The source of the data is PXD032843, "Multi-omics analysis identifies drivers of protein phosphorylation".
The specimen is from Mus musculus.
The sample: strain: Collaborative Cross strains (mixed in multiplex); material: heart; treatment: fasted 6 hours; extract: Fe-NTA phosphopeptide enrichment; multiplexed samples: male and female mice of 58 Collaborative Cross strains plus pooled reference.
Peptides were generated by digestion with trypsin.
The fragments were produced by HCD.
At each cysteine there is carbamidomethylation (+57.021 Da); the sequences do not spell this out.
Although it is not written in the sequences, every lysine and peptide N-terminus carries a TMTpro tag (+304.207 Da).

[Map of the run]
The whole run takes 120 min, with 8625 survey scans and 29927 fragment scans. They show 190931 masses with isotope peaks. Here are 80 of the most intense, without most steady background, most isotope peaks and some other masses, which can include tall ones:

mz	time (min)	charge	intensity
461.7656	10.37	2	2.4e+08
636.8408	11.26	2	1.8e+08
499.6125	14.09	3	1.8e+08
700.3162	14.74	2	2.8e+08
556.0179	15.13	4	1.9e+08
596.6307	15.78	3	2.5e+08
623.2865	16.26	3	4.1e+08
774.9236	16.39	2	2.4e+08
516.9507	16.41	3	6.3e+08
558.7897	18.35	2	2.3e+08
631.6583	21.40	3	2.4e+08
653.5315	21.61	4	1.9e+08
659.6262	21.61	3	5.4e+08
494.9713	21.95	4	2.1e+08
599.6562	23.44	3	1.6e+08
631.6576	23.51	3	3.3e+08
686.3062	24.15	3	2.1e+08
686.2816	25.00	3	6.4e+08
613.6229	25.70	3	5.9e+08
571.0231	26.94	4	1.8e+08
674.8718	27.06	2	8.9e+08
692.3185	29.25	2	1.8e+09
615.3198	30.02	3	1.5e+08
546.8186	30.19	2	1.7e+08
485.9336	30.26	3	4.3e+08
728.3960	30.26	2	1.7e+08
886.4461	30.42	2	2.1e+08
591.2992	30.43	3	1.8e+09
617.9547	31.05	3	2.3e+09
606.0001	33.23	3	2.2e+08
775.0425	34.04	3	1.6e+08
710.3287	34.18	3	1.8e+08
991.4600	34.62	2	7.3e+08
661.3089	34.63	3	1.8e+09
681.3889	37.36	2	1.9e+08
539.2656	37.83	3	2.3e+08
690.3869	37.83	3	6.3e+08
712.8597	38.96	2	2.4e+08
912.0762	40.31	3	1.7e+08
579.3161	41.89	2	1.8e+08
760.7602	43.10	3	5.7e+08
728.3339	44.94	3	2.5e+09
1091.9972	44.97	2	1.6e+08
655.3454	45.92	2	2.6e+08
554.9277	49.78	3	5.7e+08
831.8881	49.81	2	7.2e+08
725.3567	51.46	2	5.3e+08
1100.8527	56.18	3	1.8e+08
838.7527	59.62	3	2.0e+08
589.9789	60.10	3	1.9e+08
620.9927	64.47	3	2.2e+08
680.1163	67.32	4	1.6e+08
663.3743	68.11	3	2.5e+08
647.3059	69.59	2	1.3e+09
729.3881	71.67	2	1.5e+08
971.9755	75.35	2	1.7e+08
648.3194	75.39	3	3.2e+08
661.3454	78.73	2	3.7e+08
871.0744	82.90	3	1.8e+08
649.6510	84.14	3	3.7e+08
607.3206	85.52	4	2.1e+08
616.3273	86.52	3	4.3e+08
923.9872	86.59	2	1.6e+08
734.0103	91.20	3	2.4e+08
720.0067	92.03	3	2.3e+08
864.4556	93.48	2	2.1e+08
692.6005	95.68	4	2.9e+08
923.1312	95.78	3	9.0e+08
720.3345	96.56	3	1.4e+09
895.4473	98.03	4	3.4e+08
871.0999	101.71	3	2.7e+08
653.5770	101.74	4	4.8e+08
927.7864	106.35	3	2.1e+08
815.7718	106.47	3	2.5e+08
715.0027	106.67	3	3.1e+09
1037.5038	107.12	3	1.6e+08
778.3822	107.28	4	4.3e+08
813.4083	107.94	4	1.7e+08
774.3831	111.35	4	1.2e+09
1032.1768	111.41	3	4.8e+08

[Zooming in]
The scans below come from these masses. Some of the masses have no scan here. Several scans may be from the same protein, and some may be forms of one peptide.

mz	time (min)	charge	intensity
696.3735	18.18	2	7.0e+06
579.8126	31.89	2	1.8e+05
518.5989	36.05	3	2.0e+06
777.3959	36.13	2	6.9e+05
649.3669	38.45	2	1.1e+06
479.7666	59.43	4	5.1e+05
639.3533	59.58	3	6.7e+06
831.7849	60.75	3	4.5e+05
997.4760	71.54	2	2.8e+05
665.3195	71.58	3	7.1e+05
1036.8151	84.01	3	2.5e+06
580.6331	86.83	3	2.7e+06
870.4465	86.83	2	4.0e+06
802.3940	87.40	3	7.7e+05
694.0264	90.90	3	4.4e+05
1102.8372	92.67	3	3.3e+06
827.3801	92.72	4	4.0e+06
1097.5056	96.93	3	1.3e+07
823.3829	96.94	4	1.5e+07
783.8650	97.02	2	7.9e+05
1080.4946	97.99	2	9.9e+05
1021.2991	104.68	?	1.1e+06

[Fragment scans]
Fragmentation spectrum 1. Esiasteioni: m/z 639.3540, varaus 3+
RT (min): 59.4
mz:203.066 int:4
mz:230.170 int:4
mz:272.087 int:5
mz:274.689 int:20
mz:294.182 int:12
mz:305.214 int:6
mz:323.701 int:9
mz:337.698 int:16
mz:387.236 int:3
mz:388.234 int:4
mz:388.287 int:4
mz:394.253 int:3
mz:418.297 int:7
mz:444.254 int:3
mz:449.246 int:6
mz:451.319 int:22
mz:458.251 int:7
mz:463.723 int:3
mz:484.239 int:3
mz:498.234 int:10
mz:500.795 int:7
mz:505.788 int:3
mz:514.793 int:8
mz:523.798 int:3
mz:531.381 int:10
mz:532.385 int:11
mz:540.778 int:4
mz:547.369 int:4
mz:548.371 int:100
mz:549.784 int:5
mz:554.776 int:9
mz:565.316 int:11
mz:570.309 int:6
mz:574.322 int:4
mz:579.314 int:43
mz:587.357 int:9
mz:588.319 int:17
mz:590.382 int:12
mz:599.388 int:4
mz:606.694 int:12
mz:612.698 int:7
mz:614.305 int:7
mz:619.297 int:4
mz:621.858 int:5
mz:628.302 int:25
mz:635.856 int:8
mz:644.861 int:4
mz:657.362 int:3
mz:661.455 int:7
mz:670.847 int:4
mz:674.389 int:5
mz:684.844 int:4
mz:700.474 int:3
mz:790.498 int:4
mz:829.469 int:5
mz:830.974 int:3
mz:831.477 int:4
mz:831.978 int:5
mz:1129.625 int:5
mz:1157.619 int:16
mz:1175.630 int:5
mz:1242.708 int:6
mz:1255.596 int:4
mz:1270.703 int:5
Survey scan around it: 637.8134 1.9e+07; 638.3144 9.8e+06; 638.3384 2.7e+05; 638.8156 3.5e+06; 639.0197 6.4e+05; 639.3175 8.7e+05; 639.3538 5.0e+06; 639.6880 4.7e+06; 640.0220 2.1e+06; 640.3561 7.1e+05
Matched peaks: {"y1 +K": 451.319, "y2 +P": 548.371, "y2^2": 274.689, "y3 +I": 661.455, "y4 +E": 790.498, "b6^2": 463.723, "b9 +SLE": 1255.596, "b9^2": 628.302, "b10^2 +I": 684.844, "y4-NH3^2": 387.236, "b3-H3PO4": 587.357, "b3-H3PO4^2": 294.182, "b4-H3PO4": 674.389, "b4-H3PO4^2": 337.698, "b7-H3PO4^2": 458.251, "b7-H2O^2": 498.234, "b8-H3PO4^2": 514.793, "b8-H2O^2": 554.776, "b9-H3PO4": 1157.619, "b9-H3PO4^2": 579.314, "b9-H2O^2": 619.297, "b10-H3PO4": 1270.703, "b10-H3PO4^2": 635.856, "precursor-H3PO4^3": 606.694, "internal PGSLE": 484.239, "cleaved tag": 305.214}
Peptide call: RGS[+79.9663]SPGSLEIPK (strong, 85%); alternatively RGSS[+79.9663]PGSLEIPK (very weak, 15%)
The doubt is over which residue is modified.
Protein: Ral GTPase-activating protein subunit alpha-1 (Ralgapa1, Q6GYP7)

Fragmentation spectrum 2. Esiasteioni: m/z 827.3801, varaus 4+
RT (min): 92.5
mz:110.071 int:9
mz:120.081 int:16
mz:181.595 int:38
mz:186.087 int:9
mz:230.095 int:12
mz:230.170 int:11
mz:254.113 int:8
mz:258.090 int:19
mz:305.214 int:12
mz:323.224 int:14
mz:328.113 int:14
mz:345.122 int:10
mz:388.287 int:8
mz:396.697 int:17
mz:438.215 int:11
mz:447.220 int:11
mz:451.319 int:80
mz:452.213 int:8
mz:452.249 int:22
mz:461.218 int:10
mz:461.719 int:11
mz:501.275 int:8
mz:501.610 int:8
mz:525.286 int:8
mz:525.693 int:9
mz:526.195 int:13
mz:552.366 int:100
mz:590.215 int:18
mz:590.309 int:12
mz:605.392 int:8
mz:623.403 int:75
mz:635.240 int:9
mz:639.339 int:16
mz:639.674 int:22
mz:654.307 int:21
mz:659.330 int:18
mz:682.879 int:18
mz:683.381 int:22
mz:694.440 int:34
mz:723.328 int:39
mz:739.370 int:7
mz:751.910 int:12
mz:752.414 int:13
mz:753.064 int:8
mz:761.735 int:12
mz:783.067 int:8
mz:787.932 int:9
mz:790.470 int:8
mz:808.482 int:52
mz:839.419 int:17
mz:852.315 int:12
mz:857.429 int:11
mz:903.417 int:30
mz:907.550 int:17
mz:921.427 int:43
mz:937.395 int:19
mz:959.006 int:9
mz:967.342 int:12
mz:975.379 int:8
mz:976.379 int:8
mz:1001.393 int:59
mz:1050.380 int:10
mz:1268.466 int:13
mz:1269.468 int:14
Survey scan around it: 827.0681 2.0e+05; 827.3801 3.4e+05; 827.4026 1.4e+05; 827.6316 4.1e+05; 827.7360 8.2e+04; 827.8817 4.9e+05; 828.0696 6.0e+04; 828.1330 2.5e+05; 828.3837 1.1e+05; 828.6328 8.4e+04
Matched peaks: {"y1 +K": 451.319, "y2 +T": 552.366, "y3 +A": 623.403, "y4 +A": 694.440, "y5 +N": 808.482, "y6 +V": 907.550, "b1 +M[+15.9949]": 452.249, "b3 +SD": 654.307, "y3-H2O": 605.392, "y5-H2O": 790.470, "b3-CH4SO": 590.309, "b4-H3PO4": 723.328, "b6-H3PO4": 921.427, "b6-H2O": 1001.393, "internal NA": 186.087, "internal PC-CO": 230.095, "internal PC": 258.090, "internal PCS": 345.122, "Imm-F": 120.081, "cleaved tag": 305.214}
Peptide call: M[+15.9949]SDS[+79.9663]PTPCSGSSFEDTEALVNAATK (strong, 85%)
Protein: Transforming, acidic coiled-coil containing protein 2 (Tacc2, E9Q8T1)

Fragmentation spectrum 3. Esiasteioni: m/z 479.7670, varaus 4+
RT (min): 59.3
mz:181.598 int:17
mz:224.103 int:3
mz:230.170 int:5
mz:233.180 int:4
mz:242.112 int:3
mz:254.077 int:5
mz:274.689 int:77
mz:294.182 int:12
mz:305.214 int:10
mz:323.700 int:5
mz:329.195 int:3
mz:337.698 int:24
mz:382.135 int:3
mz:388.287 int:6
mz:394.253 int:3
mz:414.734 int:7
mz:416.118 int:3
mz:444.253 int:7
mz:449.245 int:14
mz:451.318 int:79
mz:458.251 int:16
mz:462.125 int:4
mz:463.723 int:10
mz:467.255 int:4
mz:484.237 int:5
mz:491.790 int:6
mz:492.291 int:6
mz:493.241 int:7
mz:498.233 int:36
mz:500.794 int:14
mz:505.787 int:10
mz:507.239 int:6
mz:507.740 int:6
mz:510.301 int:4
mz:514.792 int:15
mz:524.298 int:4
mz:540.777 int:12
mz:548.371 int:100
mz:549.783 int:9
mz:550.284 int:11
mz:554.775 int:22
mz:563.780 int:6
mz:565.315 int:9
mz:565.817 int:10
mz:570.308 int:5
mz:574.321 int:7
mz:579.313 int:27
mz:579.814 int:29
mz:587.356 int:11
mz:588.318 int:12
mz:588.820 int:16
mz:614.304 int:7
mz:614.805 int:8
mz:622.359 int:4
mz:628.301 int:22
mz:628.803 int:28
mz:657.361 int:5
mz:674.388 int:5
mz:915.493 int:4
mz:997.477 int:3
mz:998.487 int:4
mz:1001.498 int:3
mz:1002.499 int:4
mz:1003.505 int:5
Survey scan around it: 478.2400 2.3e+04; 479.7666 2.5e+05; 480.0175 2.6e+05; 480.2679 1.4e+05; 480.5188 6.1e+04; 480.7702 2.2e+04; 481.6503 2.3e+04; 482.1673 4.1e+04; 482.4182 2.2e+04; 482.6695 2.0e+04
The same neutral mass as scan 1, in a different charge state and at about the same time. The peaks in common include that scan's b6^2, b9^2, y1, y2 and y2^2.
Matched peaks: {"y1 +K": 451.318, "y2 +P": 548.371, "y2^2": 274.689, "b6^2": 463.723, "b7^2 +S": 507.239, "b8^2 +L": 563.780, "b9^2 +E": 628.301, "b3-H3PO4": 587.356, "b3-H3PO4^2": 294.182, "b4-H3PO4": 674.388, "b4-H3PO4^2": 337.698, "b6-H3PO4^2": 414.734, "b7-H3PO4": 915.493, "b7-H3PO4^2": 458.251, "b7-H2O^2": 498.233, "b8-H3PO4^2": 514.792, "b8-H2O^2": 554.775, "b9-H3PO4^2": 579.313, "internal SPG-H2O": 224.103, "internal SPG": 242.112, "internal PGSLE": 484.237, "cleaved tag": 305.214, "b7^2 isotope": 507.740, "b9-H3PO4^2 isotope": 579.814, "b9^2 isotope": 628.803}
Peptide call: RGS[+79.9663]SPGSLEIPK (moderate, 75%); alternatively RGSS[+79.9663]PGSLEIPK (very weak, 20%)
The doubt is over which residue is modified.
Protein: Ral GTPase-activating protein subunit alpha-1 (Ralgapa1, Q6GYP7)

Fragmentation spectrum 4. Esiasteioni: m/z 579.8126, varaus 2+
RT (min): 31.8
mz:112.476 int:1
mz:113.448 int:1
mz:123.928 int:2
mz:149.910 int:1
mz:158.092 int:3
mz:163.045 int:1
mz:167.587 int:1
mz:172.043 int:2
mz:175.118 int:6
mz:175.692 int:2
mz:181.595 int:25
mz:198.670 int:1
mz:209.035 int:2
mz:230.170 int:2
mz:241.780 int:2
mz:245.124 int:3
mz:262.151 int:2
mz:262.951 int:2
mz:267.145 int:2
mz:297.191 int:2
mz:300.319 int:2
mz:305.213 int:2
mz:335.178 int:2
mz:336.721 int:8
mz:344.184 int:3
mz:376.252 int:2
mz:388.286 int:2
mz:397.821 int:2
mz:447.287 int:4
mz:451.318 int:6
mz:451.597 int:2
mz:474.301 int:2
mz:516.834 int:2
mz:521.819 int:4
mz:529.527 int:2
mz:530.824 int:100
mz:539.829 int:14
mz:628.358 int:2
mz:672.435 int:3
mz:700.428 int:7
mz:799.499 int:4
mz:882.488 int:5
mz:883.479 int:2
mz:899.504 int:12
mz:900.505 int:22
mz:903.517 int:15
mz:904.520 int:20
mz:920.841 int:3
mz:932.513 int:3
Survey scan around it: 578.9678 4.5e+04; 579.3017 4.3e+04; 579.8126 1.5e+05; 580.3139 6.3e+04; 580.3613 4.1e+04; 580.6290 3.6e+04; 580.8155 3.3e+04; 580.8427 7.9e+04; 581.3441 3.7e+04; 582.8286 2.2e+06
Matched peaks: {"y1 +R": 175.118, "y2 +S": 262.151, "y4 +LV": 474.301, "b1 +A": 376.252, "b2 +A": 447.287, "y1-NH3": 158.092, "y2-NH3": 245.124, "b5-H3PO4": 700.428, "b6-H3PO4": 799.499, "precursor-H3PO4^2": 530.824, "cleaved tag": 305.213}
Peptide call: AAAS[+79.9663]LVSR (very strong, 99%)
Protein: Ral GTPase-activating protein subunit alpha-1 (Ralgapa1, Q6GYP7)

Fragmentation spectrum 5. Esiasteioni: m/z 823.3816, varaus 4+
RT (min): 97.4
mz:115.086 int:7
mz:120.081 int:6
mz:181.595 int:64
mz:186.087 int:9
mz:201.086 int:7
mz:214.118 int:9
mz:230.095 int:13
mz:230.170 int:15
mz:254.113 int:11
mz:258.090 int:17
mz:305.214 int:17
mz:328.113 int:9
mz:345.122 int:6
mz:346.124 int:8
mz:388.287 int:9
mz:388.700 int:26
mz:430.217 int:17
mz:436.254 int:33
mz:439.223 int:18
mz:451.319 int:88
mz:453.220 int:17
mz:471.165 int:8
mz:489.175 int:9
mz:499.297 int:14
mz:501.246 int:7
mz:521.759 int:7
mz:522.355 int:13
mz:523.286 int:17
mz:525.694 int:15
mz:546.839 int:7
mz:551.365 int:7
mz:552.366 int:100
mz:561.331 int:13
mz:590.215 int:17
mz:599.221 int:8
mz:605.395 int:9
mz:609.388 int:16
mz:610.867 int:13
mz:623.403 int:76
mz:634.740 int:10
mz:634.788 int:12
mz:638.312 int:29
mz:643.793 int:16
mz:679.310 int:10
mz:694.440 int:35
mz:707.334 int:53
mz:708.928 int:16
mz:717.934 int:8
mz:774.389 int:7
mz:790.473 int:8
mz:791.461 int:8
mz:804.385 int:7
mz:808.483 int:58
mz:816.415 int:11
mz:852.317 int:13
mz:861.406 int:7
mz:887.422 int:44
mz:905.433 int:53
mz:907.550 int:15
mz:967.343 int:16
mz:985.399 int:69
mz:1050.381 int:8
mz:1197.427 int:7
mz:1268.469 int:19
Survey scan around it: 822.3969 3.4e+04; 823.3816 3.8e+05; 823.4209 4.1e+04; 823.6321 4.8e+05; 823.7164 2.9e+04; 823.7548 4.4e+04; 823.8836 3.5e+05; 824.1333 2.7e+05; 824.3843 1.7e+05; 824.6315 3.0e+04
Relative to scan 2, the neutral mass is about 15.99 Da lighter. The peaks in common include scan 2's y1, y2, y3, y4, y5 and y6. Shifted by that mass: that scan's b1 to 436.254, b3 to 638.312.
Matched peaks: {"y1 +K": 451.319, "y2 +T": 552.366, "y3 +A": 623.403, "y4 +A": 694.440, "y5 +N": 808.483, "y6 +V": 907.550, "b1 +M": 436.254, "b2 +S": 523.286, "b3 +D": 638.312, "y3-H2O": 605.395, "y5-H2O": 790.473, "y5-NH3": 791.461, "b4-H3PO4": 707.334, "b5-H3PO4": 804.385, "b6-H3PO4": 905.433, "b6-H2O": 985.399, "internal NA": 186.087, "internal EA": 201.086, "internal VN": 214.118, "internal PC-CO": 230.095, "internal PC": 258.090, "internal EDT-H2O": 328.113, "internal PCS": 345.122, "internal EDT": 346.124, "internal PCSGS": 489.175, "Imm-F": 120.081, "cleaved tag": 305.214}
Peptide call: MSDS[+79.9663]PTPCSGSSFEDTEALVNAATK (very strong, 98%)
Protein: Transforming, acidic coiled-coil containing protein 2 (Tacc2, E9Q8T1)

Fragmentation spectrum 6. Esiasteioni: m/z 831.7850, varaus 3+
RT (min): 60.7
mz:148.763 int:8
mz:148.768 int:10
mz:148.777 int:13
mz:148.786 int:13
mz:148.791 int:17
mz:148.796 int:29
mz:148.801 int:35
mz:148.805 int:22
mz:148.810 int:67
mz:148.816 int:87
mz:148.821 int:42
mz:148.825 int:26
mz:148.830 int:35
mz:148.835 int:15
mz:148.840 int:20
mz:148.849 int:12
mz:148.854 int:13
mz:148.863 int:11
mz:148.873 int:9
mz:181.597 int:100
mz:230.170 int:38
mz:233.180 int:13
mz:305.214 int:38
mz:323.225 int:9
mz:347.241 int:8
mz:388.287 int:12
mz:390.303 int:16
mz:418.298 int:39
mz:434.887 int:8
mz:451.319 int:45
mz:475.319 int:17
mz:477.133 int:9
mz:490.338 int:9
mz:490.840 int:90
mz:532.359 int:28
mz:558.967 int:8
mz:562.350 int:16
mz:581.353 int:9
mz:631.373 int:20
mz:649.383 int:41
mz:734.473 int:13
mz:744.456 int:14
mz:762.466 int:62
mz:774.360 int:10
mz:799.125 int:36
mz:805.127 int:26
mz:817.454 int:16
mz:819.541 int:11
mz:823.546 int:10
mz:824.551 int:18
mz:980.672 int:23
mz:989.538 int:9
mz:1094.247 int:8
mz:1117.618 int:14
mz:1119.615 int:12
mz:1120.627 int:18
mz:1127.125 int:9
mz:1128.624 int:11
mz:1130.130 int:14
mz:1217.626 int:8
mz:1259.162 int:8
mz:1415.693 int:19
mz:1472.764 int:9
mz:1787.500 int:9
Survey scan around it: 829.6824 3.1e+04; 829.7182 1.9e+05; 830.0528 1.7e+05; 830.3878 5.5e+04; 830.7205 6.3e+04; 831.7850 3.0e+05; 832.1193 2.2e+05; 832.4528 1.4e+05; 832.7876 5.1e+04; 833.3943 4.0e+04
Matched peaks: {"y1 +K": 451.319, "y3 +PK": 980.672, "y3^2": 490.840, "y4^2 +T[+79.9663]": 581.353, "b1 +L": 418.298, "b2 +G": 475.319, "b3 +S": 562.350, "b4 +S": 649.383, "b5 +L": 762.466, "b9": 1217.626, "y4-H3PO4^2": 532.359, "y9-H3PO4^2": 817.454, "y13-H3PO4^2": 989.538, "b4-H2O": 631.373, "b5-H2O": 744.456, "b11-H3PO4": 1415.693, "a1": 390.303, "a5": 734.473, "precursor-H3PO4^3": 799.125, "cleaved tag": 305.214}
Peptide call: LGSSLPQDDDT[+79.9663]PKK (very strong, 99%)
Protein: Transforming, acidic coiled-coil containing protein 2 (Tacc2, E9Q8T1)

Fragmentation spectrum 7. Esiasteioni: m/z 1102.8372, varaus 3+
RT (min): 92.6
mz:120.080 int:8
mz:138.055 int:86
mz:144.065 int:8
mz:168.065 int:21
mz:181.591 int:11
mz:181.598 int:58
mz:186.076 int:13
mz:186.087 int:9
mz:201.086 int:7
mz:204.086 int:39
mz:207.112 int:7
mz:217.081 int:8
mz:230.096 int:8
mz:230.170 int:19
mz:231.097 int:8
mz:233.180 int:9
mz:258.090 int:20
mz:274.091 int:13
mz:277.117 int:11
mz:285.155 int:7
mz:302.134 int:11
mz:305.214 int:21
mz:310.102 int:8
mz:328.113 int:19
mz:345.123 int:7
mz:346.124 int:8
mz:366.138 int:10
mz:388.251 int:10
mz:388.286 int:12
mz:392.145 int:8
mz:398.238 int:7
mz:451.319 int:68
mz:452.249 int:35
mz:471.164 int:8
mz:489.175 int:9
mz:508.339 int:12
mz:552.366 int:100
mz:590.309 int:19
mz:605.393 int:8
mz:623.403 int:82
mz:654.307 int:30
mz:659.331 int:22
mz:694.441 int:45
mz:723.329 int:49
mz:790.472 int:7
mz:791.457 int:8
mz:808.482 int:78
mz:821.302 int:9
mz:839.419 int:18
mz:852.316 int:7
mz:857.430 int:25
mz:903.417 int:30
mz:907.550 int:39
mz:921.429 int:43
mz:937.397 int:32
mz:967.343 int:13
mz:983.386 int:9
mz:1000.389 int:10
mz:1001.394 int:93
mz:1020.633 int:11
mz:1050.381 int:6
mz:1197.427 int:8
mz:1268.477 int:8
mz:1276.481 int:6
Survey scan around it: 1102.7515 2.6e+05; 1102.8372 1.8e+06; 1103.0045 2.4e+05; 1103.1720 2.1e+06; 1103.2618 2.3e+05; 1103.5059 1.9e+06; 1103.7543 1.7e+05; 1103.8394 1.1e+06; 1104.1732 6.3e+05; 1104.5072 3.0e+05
The same neutral mass as scan 2, at another charge and at about the same time. Recurring here: that scan's b1, b3, y1, y2, y3, y4, y5 and y6.
Matched peaks: {"y1 +K": 451.319, "y2 +T": 552.366, "y3 +A": 623.403, "y4 +A": 694.441, "y5 +N": 808.482, "y6 +V": 907.550, "y7 +L": 1020.633, "b1 +M[+15.9949]": 452.249, "b3 +SD": 654.307, "b4 +S[+79.9663]": 821.302, "b8": 1276.481, "y3-H2O": 605.393, "y5-H2O": 790.472, "y5-NH3": 791.457, "b3-CH4SO": 590.309, "b4-H3PO4": 723.329, "b6-H3PO4": 921.429, "b6-H2O": 1001.394, "internal NA": 186.087, "internal EA": 201.086, "internal DT": 217.081, "internal PC-CO": 230.096, "internal TE": 231.097, "internal PC": 258.090, "internal FE": 277.117, "internal VNA": 285.155, "internal TEA": 302.134, "internal EDT-H2O": 328.113, "internal PCS": 345.123, "internal EDT": 346.124, "internal FED": 392.145, "internal ALVN": 398.238, "internal PCSGS": 489.175, "Imm-F": 120.080, "cleaved tag": 305.214}
Peptide call: M[+15.9949]SDS[+79.9663]PTPCSGSSFEDTEALVNAATK (very strong, 98%)
Protein: Transforming, acidic coiled-coil containing protein 2 (Tacc2, E9Q8T1)

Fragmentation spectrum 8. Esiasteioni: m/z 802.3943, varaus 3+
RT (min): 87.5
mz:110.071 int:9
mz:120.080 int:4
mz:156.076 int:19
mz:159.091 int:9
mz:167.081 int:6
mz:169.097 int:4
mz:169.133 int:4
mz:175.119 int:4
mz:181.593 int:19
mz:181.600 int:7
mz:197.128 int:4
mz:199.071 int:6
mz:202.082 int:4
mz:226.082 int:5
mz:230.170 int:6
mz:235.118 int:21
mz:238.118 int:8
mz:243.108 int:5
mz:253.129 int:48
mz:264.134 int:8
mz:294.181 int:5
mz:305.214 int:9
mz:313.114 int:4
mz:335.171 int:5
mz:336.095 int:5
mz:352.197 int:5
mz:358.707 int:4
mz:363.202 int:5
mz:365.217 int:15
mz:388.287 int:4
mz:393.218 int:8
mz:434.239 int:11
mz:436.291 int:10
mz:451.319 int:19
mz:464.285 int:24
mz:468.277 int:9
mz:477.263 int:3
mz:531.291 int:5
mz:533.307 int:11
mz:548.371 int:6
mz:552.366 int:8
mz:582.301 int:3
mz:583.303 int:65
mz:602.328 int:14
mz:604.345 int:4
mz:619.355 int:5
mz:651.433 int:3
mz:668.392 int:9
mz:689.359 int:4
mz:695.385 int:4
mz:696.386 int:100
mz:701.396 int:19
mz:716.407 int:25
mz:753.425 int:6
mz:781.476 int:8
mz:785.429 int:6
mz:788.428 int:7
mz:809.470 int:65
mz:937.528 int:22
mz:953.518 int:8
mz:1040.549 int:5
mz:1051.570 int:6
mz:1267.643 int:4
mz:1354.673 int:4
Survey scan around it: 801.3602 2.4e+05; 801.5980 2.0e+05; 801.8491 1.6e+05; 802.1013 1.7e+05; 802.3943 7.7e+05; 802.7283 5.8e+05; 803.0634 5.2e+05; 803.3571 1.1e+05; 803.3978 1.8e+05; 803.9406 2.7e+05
Matched peaks: {"y1 +H": 156.076, "y2 +P": 253.129, "y3 +V": 352.197, "y6 +PVA": 619.355, "y7 +P": 716.407, "y7^2": 358.707, "b1 +Y": 468.277, "b2 +D": 583.303, "b3 +L": 696.386, "b4 +I": 809.470, "b5 +Q": 937.528, "b6 +N": 1051.570, "b8 +SE": 1267.643, "b9 +S": 1354.673, "y2-H2O": 235.118, "y8-H3PO4": 785.429, "y8-H3PO4^2": 393.218, "y10-H3PO4": 953.518, "y10-H3PO4^2": 477.263, "y11-H3PO4": 1040.549, "a3": 668.392, "a4": 781.476, "internal PA": 169.097, "internal PV-CO": 169.133, "internal PV": 197.128, "internal NS": 202.082, "internal QN": 243.108, "internal PPV": 294.181, "internal PAS[+79.9663]": 336.095, "internal PPVA": 365.217, "internal PPVAV": 464.285, "Imm-H": 110.071, "cleaved tag": 305.214}
Peptide call: YDLIQNSESPAS[+79.9663]PPVAVPH (very strong, 99%)
Protein: Trinucleotide repeat-containing gene 6C protein (Tnrc6c, Q3UHC0)

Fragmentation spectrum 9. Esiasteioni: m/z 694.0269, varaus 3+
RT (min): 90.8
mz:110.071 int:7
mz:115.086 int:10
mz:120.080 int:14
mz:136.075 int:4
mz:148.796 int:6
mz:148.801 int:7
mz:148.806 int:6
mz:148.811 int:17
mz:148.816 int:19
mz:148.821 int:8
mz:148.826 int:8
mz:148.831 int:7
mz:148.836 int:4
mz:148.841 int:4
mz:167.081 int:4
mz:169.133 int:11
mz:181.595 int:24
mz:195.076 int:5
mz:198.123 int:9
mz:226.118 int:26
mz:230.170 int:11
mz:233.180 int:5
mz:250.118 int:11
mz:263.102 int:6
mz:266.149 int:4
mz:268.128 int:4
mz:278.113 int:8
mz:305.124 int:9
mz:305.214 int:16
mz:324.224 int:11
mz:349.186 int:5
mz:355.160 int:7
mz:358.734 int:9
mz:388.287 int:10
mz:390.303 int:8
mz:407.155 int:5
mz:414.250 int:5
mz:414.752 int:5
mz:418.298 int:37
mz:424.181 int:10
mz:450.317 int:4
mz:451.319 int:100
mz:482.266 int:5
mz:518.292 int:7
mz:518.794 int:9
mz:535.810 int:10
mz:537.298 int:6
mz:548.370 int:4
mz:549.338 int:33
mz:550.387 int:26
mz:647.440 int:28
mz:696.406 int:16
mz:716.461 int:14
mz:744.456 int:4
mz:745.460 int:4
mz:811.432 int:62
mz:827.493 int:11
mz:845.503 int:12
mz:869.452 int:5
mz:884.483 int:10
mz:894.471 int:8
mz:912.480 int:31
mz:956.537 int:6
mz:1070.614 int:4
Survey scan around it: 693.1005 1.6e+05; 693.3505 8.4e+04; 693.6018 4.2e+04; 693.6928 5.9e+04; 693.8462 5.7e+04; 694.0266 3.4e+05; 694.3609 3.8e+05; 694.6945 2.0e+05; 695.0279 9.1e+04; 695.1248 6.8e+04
Matched peaks: {"y1 +K": 451.319, "y2 +V": 550.387, "y3 +P": 647.440, "y3^2": 324.224, "b1 +L": 418.298, "b2 +M": 549.338, "b3 +F": 696.406, "b4 +D": 811.432, "b5 +T": 912.480, "y4-H3PO4": 716.461, "y4-H3PO4^2": 358.734, "y5-H3PO4": 845.503, "y7-H3PO4": 1070.614, "y7-H3PO4^2": 535.810, "b5-H2O": 894.471, "a1": 390.303, "a5": 884.483, "internal PQ-CO": 198.123, "internal PQ": 226.118, "internal FD": 263.102, "internal PQE": 355.160, "Imm-F": 120.080, "cleaved tag": 305.214}
Peptide call: LMFDTPQES[+79.9663]PVK (very strong, 99%)
Protein: Transforming, acidic coiled-coil containing protein 2 (Tacc2, E9Q8T1)

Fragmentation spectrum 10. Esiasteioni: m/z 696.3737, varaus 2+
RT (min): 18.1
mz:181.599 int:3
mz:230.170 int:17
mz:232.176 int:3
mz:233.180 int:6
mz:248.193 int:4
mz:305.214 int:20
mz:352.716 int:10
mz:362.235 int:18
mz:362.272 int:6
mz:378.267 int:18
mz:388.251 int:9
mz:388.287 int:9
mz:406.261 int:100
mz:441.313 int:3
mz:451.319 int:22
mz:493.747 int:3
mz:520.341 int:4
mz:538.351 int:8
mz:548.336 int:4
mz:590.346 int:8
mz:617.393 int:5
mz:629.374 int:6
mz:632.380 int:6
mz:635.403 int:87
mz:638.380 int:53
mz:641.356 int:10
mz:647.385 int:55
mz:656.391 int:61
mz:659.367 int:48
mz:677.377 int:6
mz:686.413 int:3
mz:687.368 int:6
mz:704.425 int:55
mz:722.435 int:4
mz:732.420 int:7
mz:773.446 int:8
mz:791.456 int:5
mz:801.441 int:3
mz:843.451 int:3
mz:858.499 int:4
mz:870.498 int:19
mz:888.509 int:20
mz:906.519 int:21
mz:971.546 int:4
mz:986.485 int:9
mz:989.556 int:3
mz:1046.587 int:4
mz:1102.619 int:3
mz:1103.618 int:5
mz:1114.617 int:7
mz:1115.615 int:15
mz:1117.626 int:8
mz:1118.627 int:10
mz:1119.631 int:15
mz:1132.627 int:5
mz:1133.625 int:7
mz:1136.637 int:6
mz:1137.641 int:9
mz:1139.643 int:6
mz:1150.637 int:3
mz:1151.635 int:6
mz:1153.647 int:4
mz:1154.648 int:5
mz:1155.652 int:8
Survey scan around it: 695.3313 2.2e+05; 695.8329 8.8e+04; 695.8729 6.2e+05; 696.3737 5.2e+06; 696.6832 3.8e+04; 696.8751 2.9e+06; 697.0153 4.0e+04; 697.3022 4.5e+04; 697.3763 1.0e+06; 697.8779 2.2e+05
Matched peaks: {"y1 +K": 451.319, "y2 +S": 538.351, "y3 +P": 635.403, "y6 +PSS[+79.9663]": 986.485, "y6^2": 493.747, "b1 +T": 406.261, "b3 +PS": 590.346, "y2-H2O": 520.341, "y3-H2O": 617.393, "y4-H3PO4": 704.425, "y4-H3PO4^2": 352.716, "y5-H3PO4": 791.456, "y6-H3PO4": 888.509, "b4-H3PO4": 659.367, "b6-H3PO4": 843.451, "a1": 378.267, "precursor-H3PO4^2": 647.385, "precursor-H2O^2": 687.368, "cleaved tag": 305.214}
Peptide call: TPSS[+79.9663]PSK (very strong, 98%)
Protein: Transforming, acidic coiled-coil containing protein 2 (Tacc2, E9Q8T1)

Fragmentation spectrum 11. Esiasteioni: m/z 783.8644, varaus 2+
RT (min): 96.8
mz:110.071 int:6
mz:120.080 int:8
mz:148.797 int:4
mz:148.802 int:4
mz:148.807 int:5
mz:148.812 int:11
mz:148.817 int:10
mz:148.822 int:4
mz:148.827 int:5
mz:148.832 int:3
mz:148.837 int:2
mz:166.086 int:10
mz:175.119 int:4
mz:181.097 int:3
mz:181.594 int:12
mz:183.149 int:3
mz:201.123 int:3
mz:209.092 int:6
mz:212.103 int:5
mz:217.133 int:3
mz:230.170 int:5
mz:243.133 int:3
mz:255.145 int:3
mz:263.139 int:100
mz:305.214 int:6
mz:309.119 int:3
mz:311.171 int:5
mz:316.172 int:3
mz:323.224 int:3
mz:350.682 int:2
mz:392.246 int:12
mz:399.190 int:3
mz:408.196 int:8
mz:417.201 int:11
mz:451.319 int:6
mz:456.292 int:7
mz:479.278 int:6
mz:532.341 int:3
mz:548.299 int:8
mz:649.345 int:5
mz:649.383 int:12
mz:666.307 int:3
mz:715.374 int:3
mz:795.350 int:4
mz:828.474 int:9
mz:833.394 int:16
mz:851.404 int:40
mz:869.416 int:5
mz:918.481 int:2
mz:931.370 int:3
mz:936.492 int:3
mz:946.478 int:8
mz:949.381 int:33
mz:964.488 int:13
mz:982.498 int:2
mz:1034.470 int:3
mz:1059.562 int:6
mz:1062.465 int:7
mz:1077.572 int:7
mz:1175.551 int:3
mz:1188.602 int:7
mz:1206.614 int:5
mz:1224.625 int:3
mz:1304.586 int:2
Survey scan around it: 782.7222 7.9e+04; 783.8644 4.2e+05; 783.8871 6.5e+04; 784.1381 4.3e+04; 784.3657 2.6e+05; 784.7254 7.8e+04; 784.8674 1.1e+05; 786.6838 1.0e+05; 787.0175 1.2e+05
Matched peaks: {"y1 +F": 166.086, "y2 +P": 263.139, "b1 +S": 392.246, "b2 +S": 479.278, "b6": 949.381, "b7 +I": 1062.465, "b8 +L": 1175.551, "b9 +E": 1304.586, "b3-H3PO4": 548.299, "b4-H3PO4": 649.345, "b6-H3PO4": 851.404, "b6-H2O": 931.370, "b7-H3PO4": 964.488, "b8-H3PO4": 1077.572, "b9-H3PO4": 1206.614, "a7": 1034.470, "internal LE": 243.133, "Imm-F": 120.080, "cleaved tag": 305.214}
Peptide call: SSS[+79.9663]TSDILEPF (moderate, 70%); alternatively SSST[+79.9663]SDILEPF (very weak, 15%); alternatively SSSTS[+79.9663]DILEPF (very weak, 10%)
The doubt is over which residue is modified.
Protein: Ral GTPase-activating protein subunit alpha-1 (Ralgapa1, Q6GYP7)

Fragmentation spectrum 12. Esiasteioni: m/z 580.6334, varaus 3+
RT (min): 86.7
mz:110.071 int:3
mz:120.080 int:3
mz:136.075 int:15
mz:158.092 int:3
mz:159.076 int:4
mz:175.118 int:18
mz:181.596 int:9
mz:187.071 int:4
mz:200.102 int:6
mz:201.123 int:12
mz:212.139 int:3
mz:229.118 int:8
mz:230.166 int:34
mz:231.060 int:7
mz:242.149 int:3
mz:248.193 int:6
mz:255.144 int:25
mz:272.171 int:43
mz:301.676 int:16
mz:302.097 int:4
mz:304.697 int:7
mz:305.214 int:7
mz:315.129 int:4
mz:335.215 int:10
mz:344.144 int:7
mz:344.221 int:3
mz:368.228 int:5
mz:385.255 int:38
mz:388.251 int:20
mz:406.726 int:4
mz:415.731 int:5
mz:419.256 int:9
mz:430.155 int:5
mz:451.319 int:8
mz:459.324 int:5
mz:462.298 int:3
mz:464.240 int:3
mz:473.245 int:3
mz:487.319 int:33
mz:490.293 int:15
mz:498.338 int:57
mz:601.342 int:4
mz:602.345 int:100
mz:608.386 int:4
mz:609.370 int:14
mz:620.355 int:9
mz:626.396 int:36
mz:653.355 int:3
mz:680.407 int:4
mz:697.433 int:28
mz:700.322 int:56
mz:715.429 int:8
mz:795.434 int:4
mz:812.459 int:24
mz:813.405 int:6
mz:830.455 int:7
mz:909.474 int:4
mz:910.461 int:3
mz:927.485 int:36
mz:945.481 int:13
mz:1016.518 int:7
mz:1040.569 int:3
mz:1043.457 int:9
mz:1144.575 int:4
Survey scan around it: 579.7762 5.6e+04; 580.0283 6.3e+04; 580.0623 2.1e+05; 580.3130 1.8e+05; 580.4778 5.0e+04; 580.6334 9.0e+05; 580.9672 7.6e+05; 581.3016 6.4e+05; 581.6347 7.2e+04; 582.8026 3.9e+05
Matched peaks: {"y1 +R": 175.118, "y2 +P": 272.171, "y3 +L": 385.255, "y4 +I": 498.338, "y5 +Q": 626.396, "y6 +A": 697.433, "y7 +D": 812.459, "y8 +D": 927.485, "y9 +I": 1040.569, "b3 +T[+79.9663]VD": 700.322, "b4 +I": 813.405, "b6 +DD": 1043.457, "y1-NH3": 158.092, "y2-NH3": 255.144, "y3-NH3": 368.228, "y5-NH3": 609.370, "y6-NH3": 680.407, "y7-NH3": 795.434, "y8-H2O": 909.474, "y8-NH3": 910.461, "b2-H3PO4": 487.319, "b3-H3PO4": 602.345, "b4-H3PO4": 715.429, "b5-H3PO4": 830.455, "b6-H3PO4": 945.481, "b7-H3PO4": 1016.518, "b8-H3PO4": 1144.575, "internal DA-CO": 159.076, "internal DA": 187.071, "internal AQ": 200.102, "internal DI-CO": 201.123, "internal DI": 229.118, "internal DD": 231.060, "internal QI": 242.149, "internal DDA": 302.097, "internal DAQ": 315.129, "internal DID": 344.144, "internal DDAQ": 430.155, "cleaved tag": 305.214}
Peptide call: T[+79.9663]VDIDDAQILPR (very strong, 99%)
Protein: Ral GTPase-activating protein subunit alpha-1 (Ralgapa1, Q6GYP7)

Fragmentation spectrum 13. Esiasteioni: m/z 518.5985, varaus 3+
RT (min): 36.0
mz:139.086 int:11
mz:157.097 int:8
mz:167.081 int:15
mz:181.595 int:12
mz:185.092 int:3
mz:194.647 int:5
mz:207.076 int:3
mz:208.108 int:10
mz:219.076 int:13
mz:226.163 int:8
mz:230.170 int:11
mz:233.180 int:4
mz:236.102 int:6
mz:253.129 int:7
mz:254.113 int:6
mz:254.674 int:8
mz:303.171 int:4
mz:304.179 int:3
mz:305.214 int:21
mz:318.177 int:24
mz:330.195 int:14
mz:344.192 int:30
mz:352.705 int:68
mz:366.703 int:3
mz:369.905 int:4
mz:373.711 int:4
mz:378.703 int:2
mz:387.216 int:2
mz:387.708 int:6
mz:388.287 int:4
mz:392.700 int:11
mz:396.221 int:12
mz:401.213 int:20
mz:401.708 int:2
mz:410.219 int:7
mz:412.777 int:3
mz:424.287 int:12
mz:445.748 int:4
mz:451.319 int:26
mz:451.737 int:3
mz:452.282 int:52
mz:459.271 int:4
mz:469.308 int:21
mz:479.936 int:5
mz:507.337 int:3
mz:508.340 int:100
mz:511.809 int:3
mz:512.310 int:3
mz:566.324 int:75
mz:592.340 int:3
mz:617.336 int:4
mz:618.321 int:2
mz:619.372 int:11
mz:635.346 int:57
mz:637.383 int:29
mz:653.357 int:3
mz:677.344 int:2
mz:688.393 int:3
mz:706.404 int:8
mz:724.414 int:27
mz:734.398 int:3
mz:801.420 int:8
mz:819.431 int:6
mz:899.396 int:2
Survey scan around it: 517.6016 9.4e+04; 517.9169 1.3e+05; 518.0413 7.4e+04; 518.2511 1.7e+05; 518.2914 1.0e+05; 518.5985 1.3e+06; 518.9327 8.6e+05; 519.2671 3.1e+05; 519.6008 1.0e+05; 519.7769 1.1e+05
Matched peaks: {"y1 +K": 451.319, "y1^2": 226.163, "y2 +G": 508.340, "y2^2": 254.674, "y3 +E": 637.383, "y4 +S": 724.414, "b1 +F": 452.282, "b2 +N": 566.324, "y3-H2O": 619.372, "y4-H2O": 706.404, "y6-H3PO4^2": 445.748, "b3-H3PO4": 635.346, "b5-H3PO4": 819.431, "b5-H2O": 899.396, "a1": 424.287, "internal PS-CO": 157.097, "internal PS-H2O": 167.081, "internal PS": 185.092, "cleaved tag": 305.214}
Peptide call: FNS[+79.9663]PSEGK (very strong, 99%)
Protein: Transforming, acidic coiled-coil containing protein 2 (Tacc2, E9Q8T1)

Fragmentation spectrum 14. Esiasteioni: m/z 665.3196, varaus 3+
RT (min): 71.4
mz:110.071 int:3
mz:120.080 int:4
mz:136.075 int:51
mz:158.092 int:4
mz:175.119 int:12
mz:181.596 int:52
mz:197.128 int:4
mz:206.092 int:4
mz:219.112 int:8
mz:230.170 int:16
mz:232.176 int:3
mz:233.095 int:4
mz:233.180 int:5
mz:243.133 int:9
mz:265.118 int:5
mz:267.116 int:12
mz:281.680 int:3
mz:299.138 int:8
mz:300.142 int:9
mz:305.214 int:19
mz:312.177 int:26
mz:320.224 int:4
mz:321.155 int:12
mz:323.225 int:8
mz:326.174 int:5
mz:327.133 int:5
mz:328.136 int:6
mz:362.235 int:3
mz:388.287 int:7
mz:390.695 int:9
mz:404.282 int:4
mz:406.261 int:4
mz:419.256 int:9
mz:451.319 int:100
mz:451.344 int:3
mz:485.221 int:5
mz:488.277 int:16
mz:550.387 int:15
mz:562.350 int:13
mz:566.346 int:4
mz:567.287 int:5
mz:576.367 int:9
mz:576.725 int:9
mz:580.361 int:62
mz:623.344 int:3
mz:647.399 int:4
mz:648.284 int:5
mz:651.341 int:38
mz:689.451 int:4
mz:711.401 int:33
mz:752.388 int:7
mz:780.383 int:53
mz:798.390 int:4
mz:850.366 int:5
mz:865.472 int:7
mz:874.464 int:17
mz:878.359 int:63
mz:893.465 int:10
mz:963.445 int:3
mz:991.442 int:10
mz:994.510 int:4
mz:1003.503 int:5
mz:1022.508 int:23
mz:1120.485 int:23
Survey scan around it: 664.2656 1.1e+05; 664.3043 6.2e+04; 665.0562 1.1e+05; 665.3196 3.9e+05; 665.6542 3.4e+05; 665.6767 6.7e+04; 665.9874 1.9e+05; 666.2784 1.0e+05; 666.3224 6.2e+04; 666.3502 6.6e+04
Matched peaks: {"y1 +K": 451.319, "y2 +E": 580.361, "y3 +M": 711.401, "y4 +Y": 874.464, "y5 +E": 1003.503, "b1 +N": 419.256, "b4 +S[+79.9663]YE": 878.359, "b5 +I": 991.442, "b6 +E": 1120.485, "y2-H2O": 562.350, "y2-H2O^2": 281.680, "b2-H3PO4": 488.277, "b3-H3PO4": 651.341, "b4-H3PO4": 780.383, "b5-H3PO4": 893.465, "b6-H3PO4": 1022.508, "a4": 850.366, "a5": 963.445, "internal EI": 243.133, "Imm-Y": 136.075, "cleaved tag": 305.214}
Peptide call: NS[+79.9663]YEIEYMEK (very strong, 99%)
Protein: Transforming, acidic coiled-coil containing protein 2 (Tacc2, E9Q8T1)

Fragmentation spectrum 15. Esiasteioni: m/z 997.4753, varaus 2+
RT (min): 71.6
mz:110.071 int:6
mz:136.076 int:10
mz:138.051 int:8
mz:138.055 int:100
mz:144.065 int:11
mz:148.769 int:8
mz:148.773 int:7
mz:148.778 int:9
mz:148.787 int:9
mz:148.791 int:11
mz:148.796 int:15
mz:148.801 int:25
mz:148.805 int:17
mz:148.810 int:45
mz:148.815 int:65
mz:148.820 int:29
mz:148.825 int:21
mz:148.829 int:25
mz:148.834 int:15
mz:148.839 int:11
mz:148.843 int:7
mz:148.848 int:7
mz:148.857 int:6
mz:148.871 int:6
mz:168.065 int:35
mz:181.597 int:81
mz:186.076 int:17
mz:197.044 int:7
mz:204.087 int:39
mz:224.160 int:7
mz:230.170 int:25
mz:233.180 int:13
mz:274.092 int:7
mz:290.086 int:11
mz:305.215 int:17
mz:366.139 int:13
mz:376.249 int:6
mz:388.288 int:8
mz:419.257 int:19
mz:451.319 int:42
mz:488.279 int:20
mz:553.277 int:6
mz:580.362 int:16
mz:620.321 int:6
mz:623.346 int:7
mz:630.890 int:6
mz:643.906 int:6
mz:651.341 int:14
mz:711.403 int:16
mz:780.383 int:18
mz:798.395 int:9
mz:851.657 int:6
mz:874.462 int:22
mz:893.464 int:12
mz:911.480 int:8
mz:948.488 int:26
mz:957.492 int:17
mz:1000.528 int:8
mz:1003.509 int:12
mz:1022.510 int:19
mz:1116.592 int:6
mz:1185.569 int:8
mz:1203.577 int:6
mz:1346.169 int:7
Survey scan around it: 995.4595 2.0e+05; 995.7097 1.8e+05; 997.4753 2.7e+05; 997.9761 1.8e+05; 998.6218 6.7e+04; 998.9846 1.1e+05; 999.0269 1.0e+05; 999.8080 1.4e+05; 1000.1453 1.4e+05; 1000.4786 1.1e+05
The same neutral mass as scan 14, in a different charge state and at about the same time. The peaks in common include scan 14's b1, y1, y2, y3, y4 and y5.
Matched peaks: {"y1 +K": 451.319, "y2 +E": 580.362, "y3 +M": 711.403, "y4 +Y": 874.462, "y5 +E": 1003.509, "y6 +I": 1116.592, "b1 +N": 419.257, "b2-H3PO4": 488.279, "b3-H3PO4": 651.341, "b4-H3PO4": 780.383, "b5-H3PO4": 893.464, "b6-H3PO4": 1022.510, "b7-H3PO4": 1185.569, "precursor-H3PO4^2": 948.488, "Imm-Y": 136.076, "cleaved tag": 305.215}
Peptide call: NS[+79.9663]YEIEYMEK (very strong, 99%)
Protein: Transforming, acidic coiled-coil containing protein 2 (Tacc2, E9Q8T1)

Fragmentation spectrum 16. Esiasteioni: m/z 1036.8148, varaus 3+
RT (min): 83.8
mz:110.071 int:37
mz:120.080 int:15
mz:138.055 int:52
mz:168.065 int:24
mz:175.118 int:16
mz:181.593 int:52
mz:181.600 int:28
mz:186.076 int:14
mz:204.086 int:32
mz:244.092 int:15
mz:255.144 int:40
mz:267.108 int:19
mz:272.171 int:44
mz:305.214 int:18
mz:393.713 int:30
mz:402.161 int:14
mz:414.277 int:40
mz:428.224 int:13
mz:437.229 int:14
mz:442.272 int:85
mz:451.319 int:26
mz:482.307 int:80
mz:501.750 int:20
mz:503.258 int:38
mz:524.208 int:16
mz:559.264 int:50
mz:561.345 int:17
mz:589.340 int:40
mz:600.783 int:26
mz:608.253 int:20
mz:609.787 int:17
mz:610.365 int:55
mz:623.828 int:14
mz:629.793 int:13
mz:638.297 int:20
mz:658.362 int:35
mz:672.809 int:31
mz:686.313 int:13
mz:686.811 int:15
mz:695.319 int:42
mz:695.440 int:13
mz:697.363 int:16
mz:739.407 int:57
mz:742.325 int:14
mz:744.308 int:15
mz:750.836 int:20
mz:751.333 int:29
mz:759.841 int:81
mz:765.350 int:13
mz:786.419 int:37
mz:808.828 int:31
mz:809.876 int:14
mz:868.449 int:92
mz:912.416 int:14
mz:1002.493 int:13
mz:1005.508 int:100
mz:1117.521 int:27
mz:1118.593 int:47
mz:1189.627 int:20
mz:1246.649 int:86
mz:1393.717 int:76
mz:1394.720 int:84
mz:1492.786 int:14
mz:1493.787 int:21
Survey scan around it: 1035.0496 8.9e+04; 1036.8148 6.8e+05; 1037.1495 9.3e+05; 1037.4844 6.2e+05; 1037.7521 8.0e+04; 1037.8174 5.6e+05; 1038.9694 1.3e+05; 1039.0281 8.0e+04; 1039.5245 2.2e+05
Matched peaks: {"y1 +R": 175.118, "y2 +P": 272.171, "y4 +PL": 482.307, "y5 +Q": 610.365, "y6 +E": 739.407, "y7 +E": 868.449, "y8 +H": 1005.508, "y8^2": 503.258, "y9 +L": 1118.593, "y10 +A": 1189.627, "y11 +G": 1246.649, "y11^2": 623.828, "y12 +F": 1393.717, "y12^2": 697.363, "y13 +V": 1492.786, "b1 +H": 442.272, "b2 +F": 589.340, "b7^2": 608.253, "b10^2 +TGN": 744.308, "b11^2 +E": 808.828, "y2-NH3": 255.144, "b3-H3PO4": 658.362, "b4-H3PO4": 786.419, "b4-H3PO4^2": 393.713, "b5-H3PO4^2": 437.229, "b6-H3PO4": 1002.493, "b6-H3PO4^2": 501.750, "b7-H3PO4": 1117.521, "b7-H3PO4^2": 559.264, "b8-H3PO4^2": 609.787, "b9-H3PO4^2": 638.297, "b10-H3PO4^2": 695.319, "b11-H3PO4^2": 759.841, "a1": 414.277, "a2": 561.345, "internal NE": 244.092, "internal HE": 267.108, "internal TGNE": 402.161, "internal HEEQ": 524.208, "Imm-H": 110.071, "Imm-F": 120.080, "cleaved tag": 305.214, "y12 isotope": 1394.720, "y13 isotope": 1493.787}
Peptide call: HFS[+79.9663]QSEDTGNEVFGALHEEQPLPR (weak, 60%); alternatively HFSQS[+79.9663]EDTGNEVFGALHEEQPLPR (very weak, 35%)
The doubt is over which residue is modified.
Protein: Ral GTPase-activating protein subunit alpha-1 (Ralgapa1, Q6GYP7)

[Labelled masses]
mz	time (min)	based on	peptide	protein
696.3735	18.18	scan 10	TPSS[+79.9663]PSK	Tacc2
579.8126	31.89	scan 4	AAAS[+79.9663]LVSR	Ralgapa1
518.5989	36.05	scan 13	FNS[+79.9663]PSEGK	Tacc2
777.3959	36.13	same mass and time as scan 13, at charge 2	FNS[+79.9663]PSEGK	Tacc2
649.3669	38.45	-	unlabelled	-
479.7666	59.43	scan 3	RGS[+79.9663]SPGSLEIPK (site uncertain)	Ralgapa1
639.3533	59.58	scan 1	RGS[+79.9663]SPGSLEIPK (site uncertain)	Ralgapa1
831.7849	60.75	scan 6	LGSSLPQDDDT[+79.9663]PKK	Tacc2
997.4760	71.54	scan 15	NS[+79.9663]YEIEYMEK	Tacc2
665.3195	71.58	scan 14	NS[+79.9663]YEIEYMEK	Tacc2
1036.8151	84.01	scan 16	HFS[+79.9663]QSEDTGNEVFGALHEEQPLPR (site uncertain)	Ralgapa1
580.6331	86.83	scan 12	T[+79.9663]VDIDDAQILPR	Ralgapa1
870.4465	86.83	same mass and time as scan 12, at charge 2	T[+79.9663]VDIDDAQILPR	Ralgapa1
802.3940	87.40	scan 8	YDLIQNSESPAS[+79.9663]PPVAVPH	Tnrc6c
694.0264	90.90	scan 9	LMFDTPQES[+79.9663]PVK	Tacc2
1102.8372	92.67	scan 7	M[+15.9949]SDS[+79.9663]PTPCSGSSFEDTEALVNAATK	Tacc2
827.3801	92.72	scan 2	M[+15.9949]SDS[+79.9663]PTPCSGSSFEDTEALVNAATK	Tacc2
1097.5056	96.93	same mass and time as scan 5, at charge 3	MSDS[+79.9663]PTPCSGSSFEDTEALVNAATK	Tacc2
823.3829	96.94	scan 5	MSDS[+79.9663]PTPCSGSSFEDTEALVNAATK	Tacc2
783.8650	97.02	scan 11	SSS[+79.9663]TSDILEPF (site uncertain)	Ralgapa1
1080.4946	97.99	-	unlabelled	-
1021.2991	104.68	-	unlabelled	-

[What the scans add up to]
- Scans 1, 3, 4, 11, 12 and 16: 5 peptides of Ral GTPase-activating protein subunit alpha-1 (Ralgapa1, Q6GYP7). These scans cover residues 339-346, 753-764, 770-804 and 857-868 of its 2035 residues.
- Scans 2, 5, 6, 7, 9, 10, 13, 14 and 15: 6 peptides of Transforming, acidic coiled-coil containing protein 2 (Tacc2, E9Q8T1). These scans cover residues 2283-2289, 2415-2422, 2452-2475, 2480-2491 and 2497-2521 of its 2879 residues.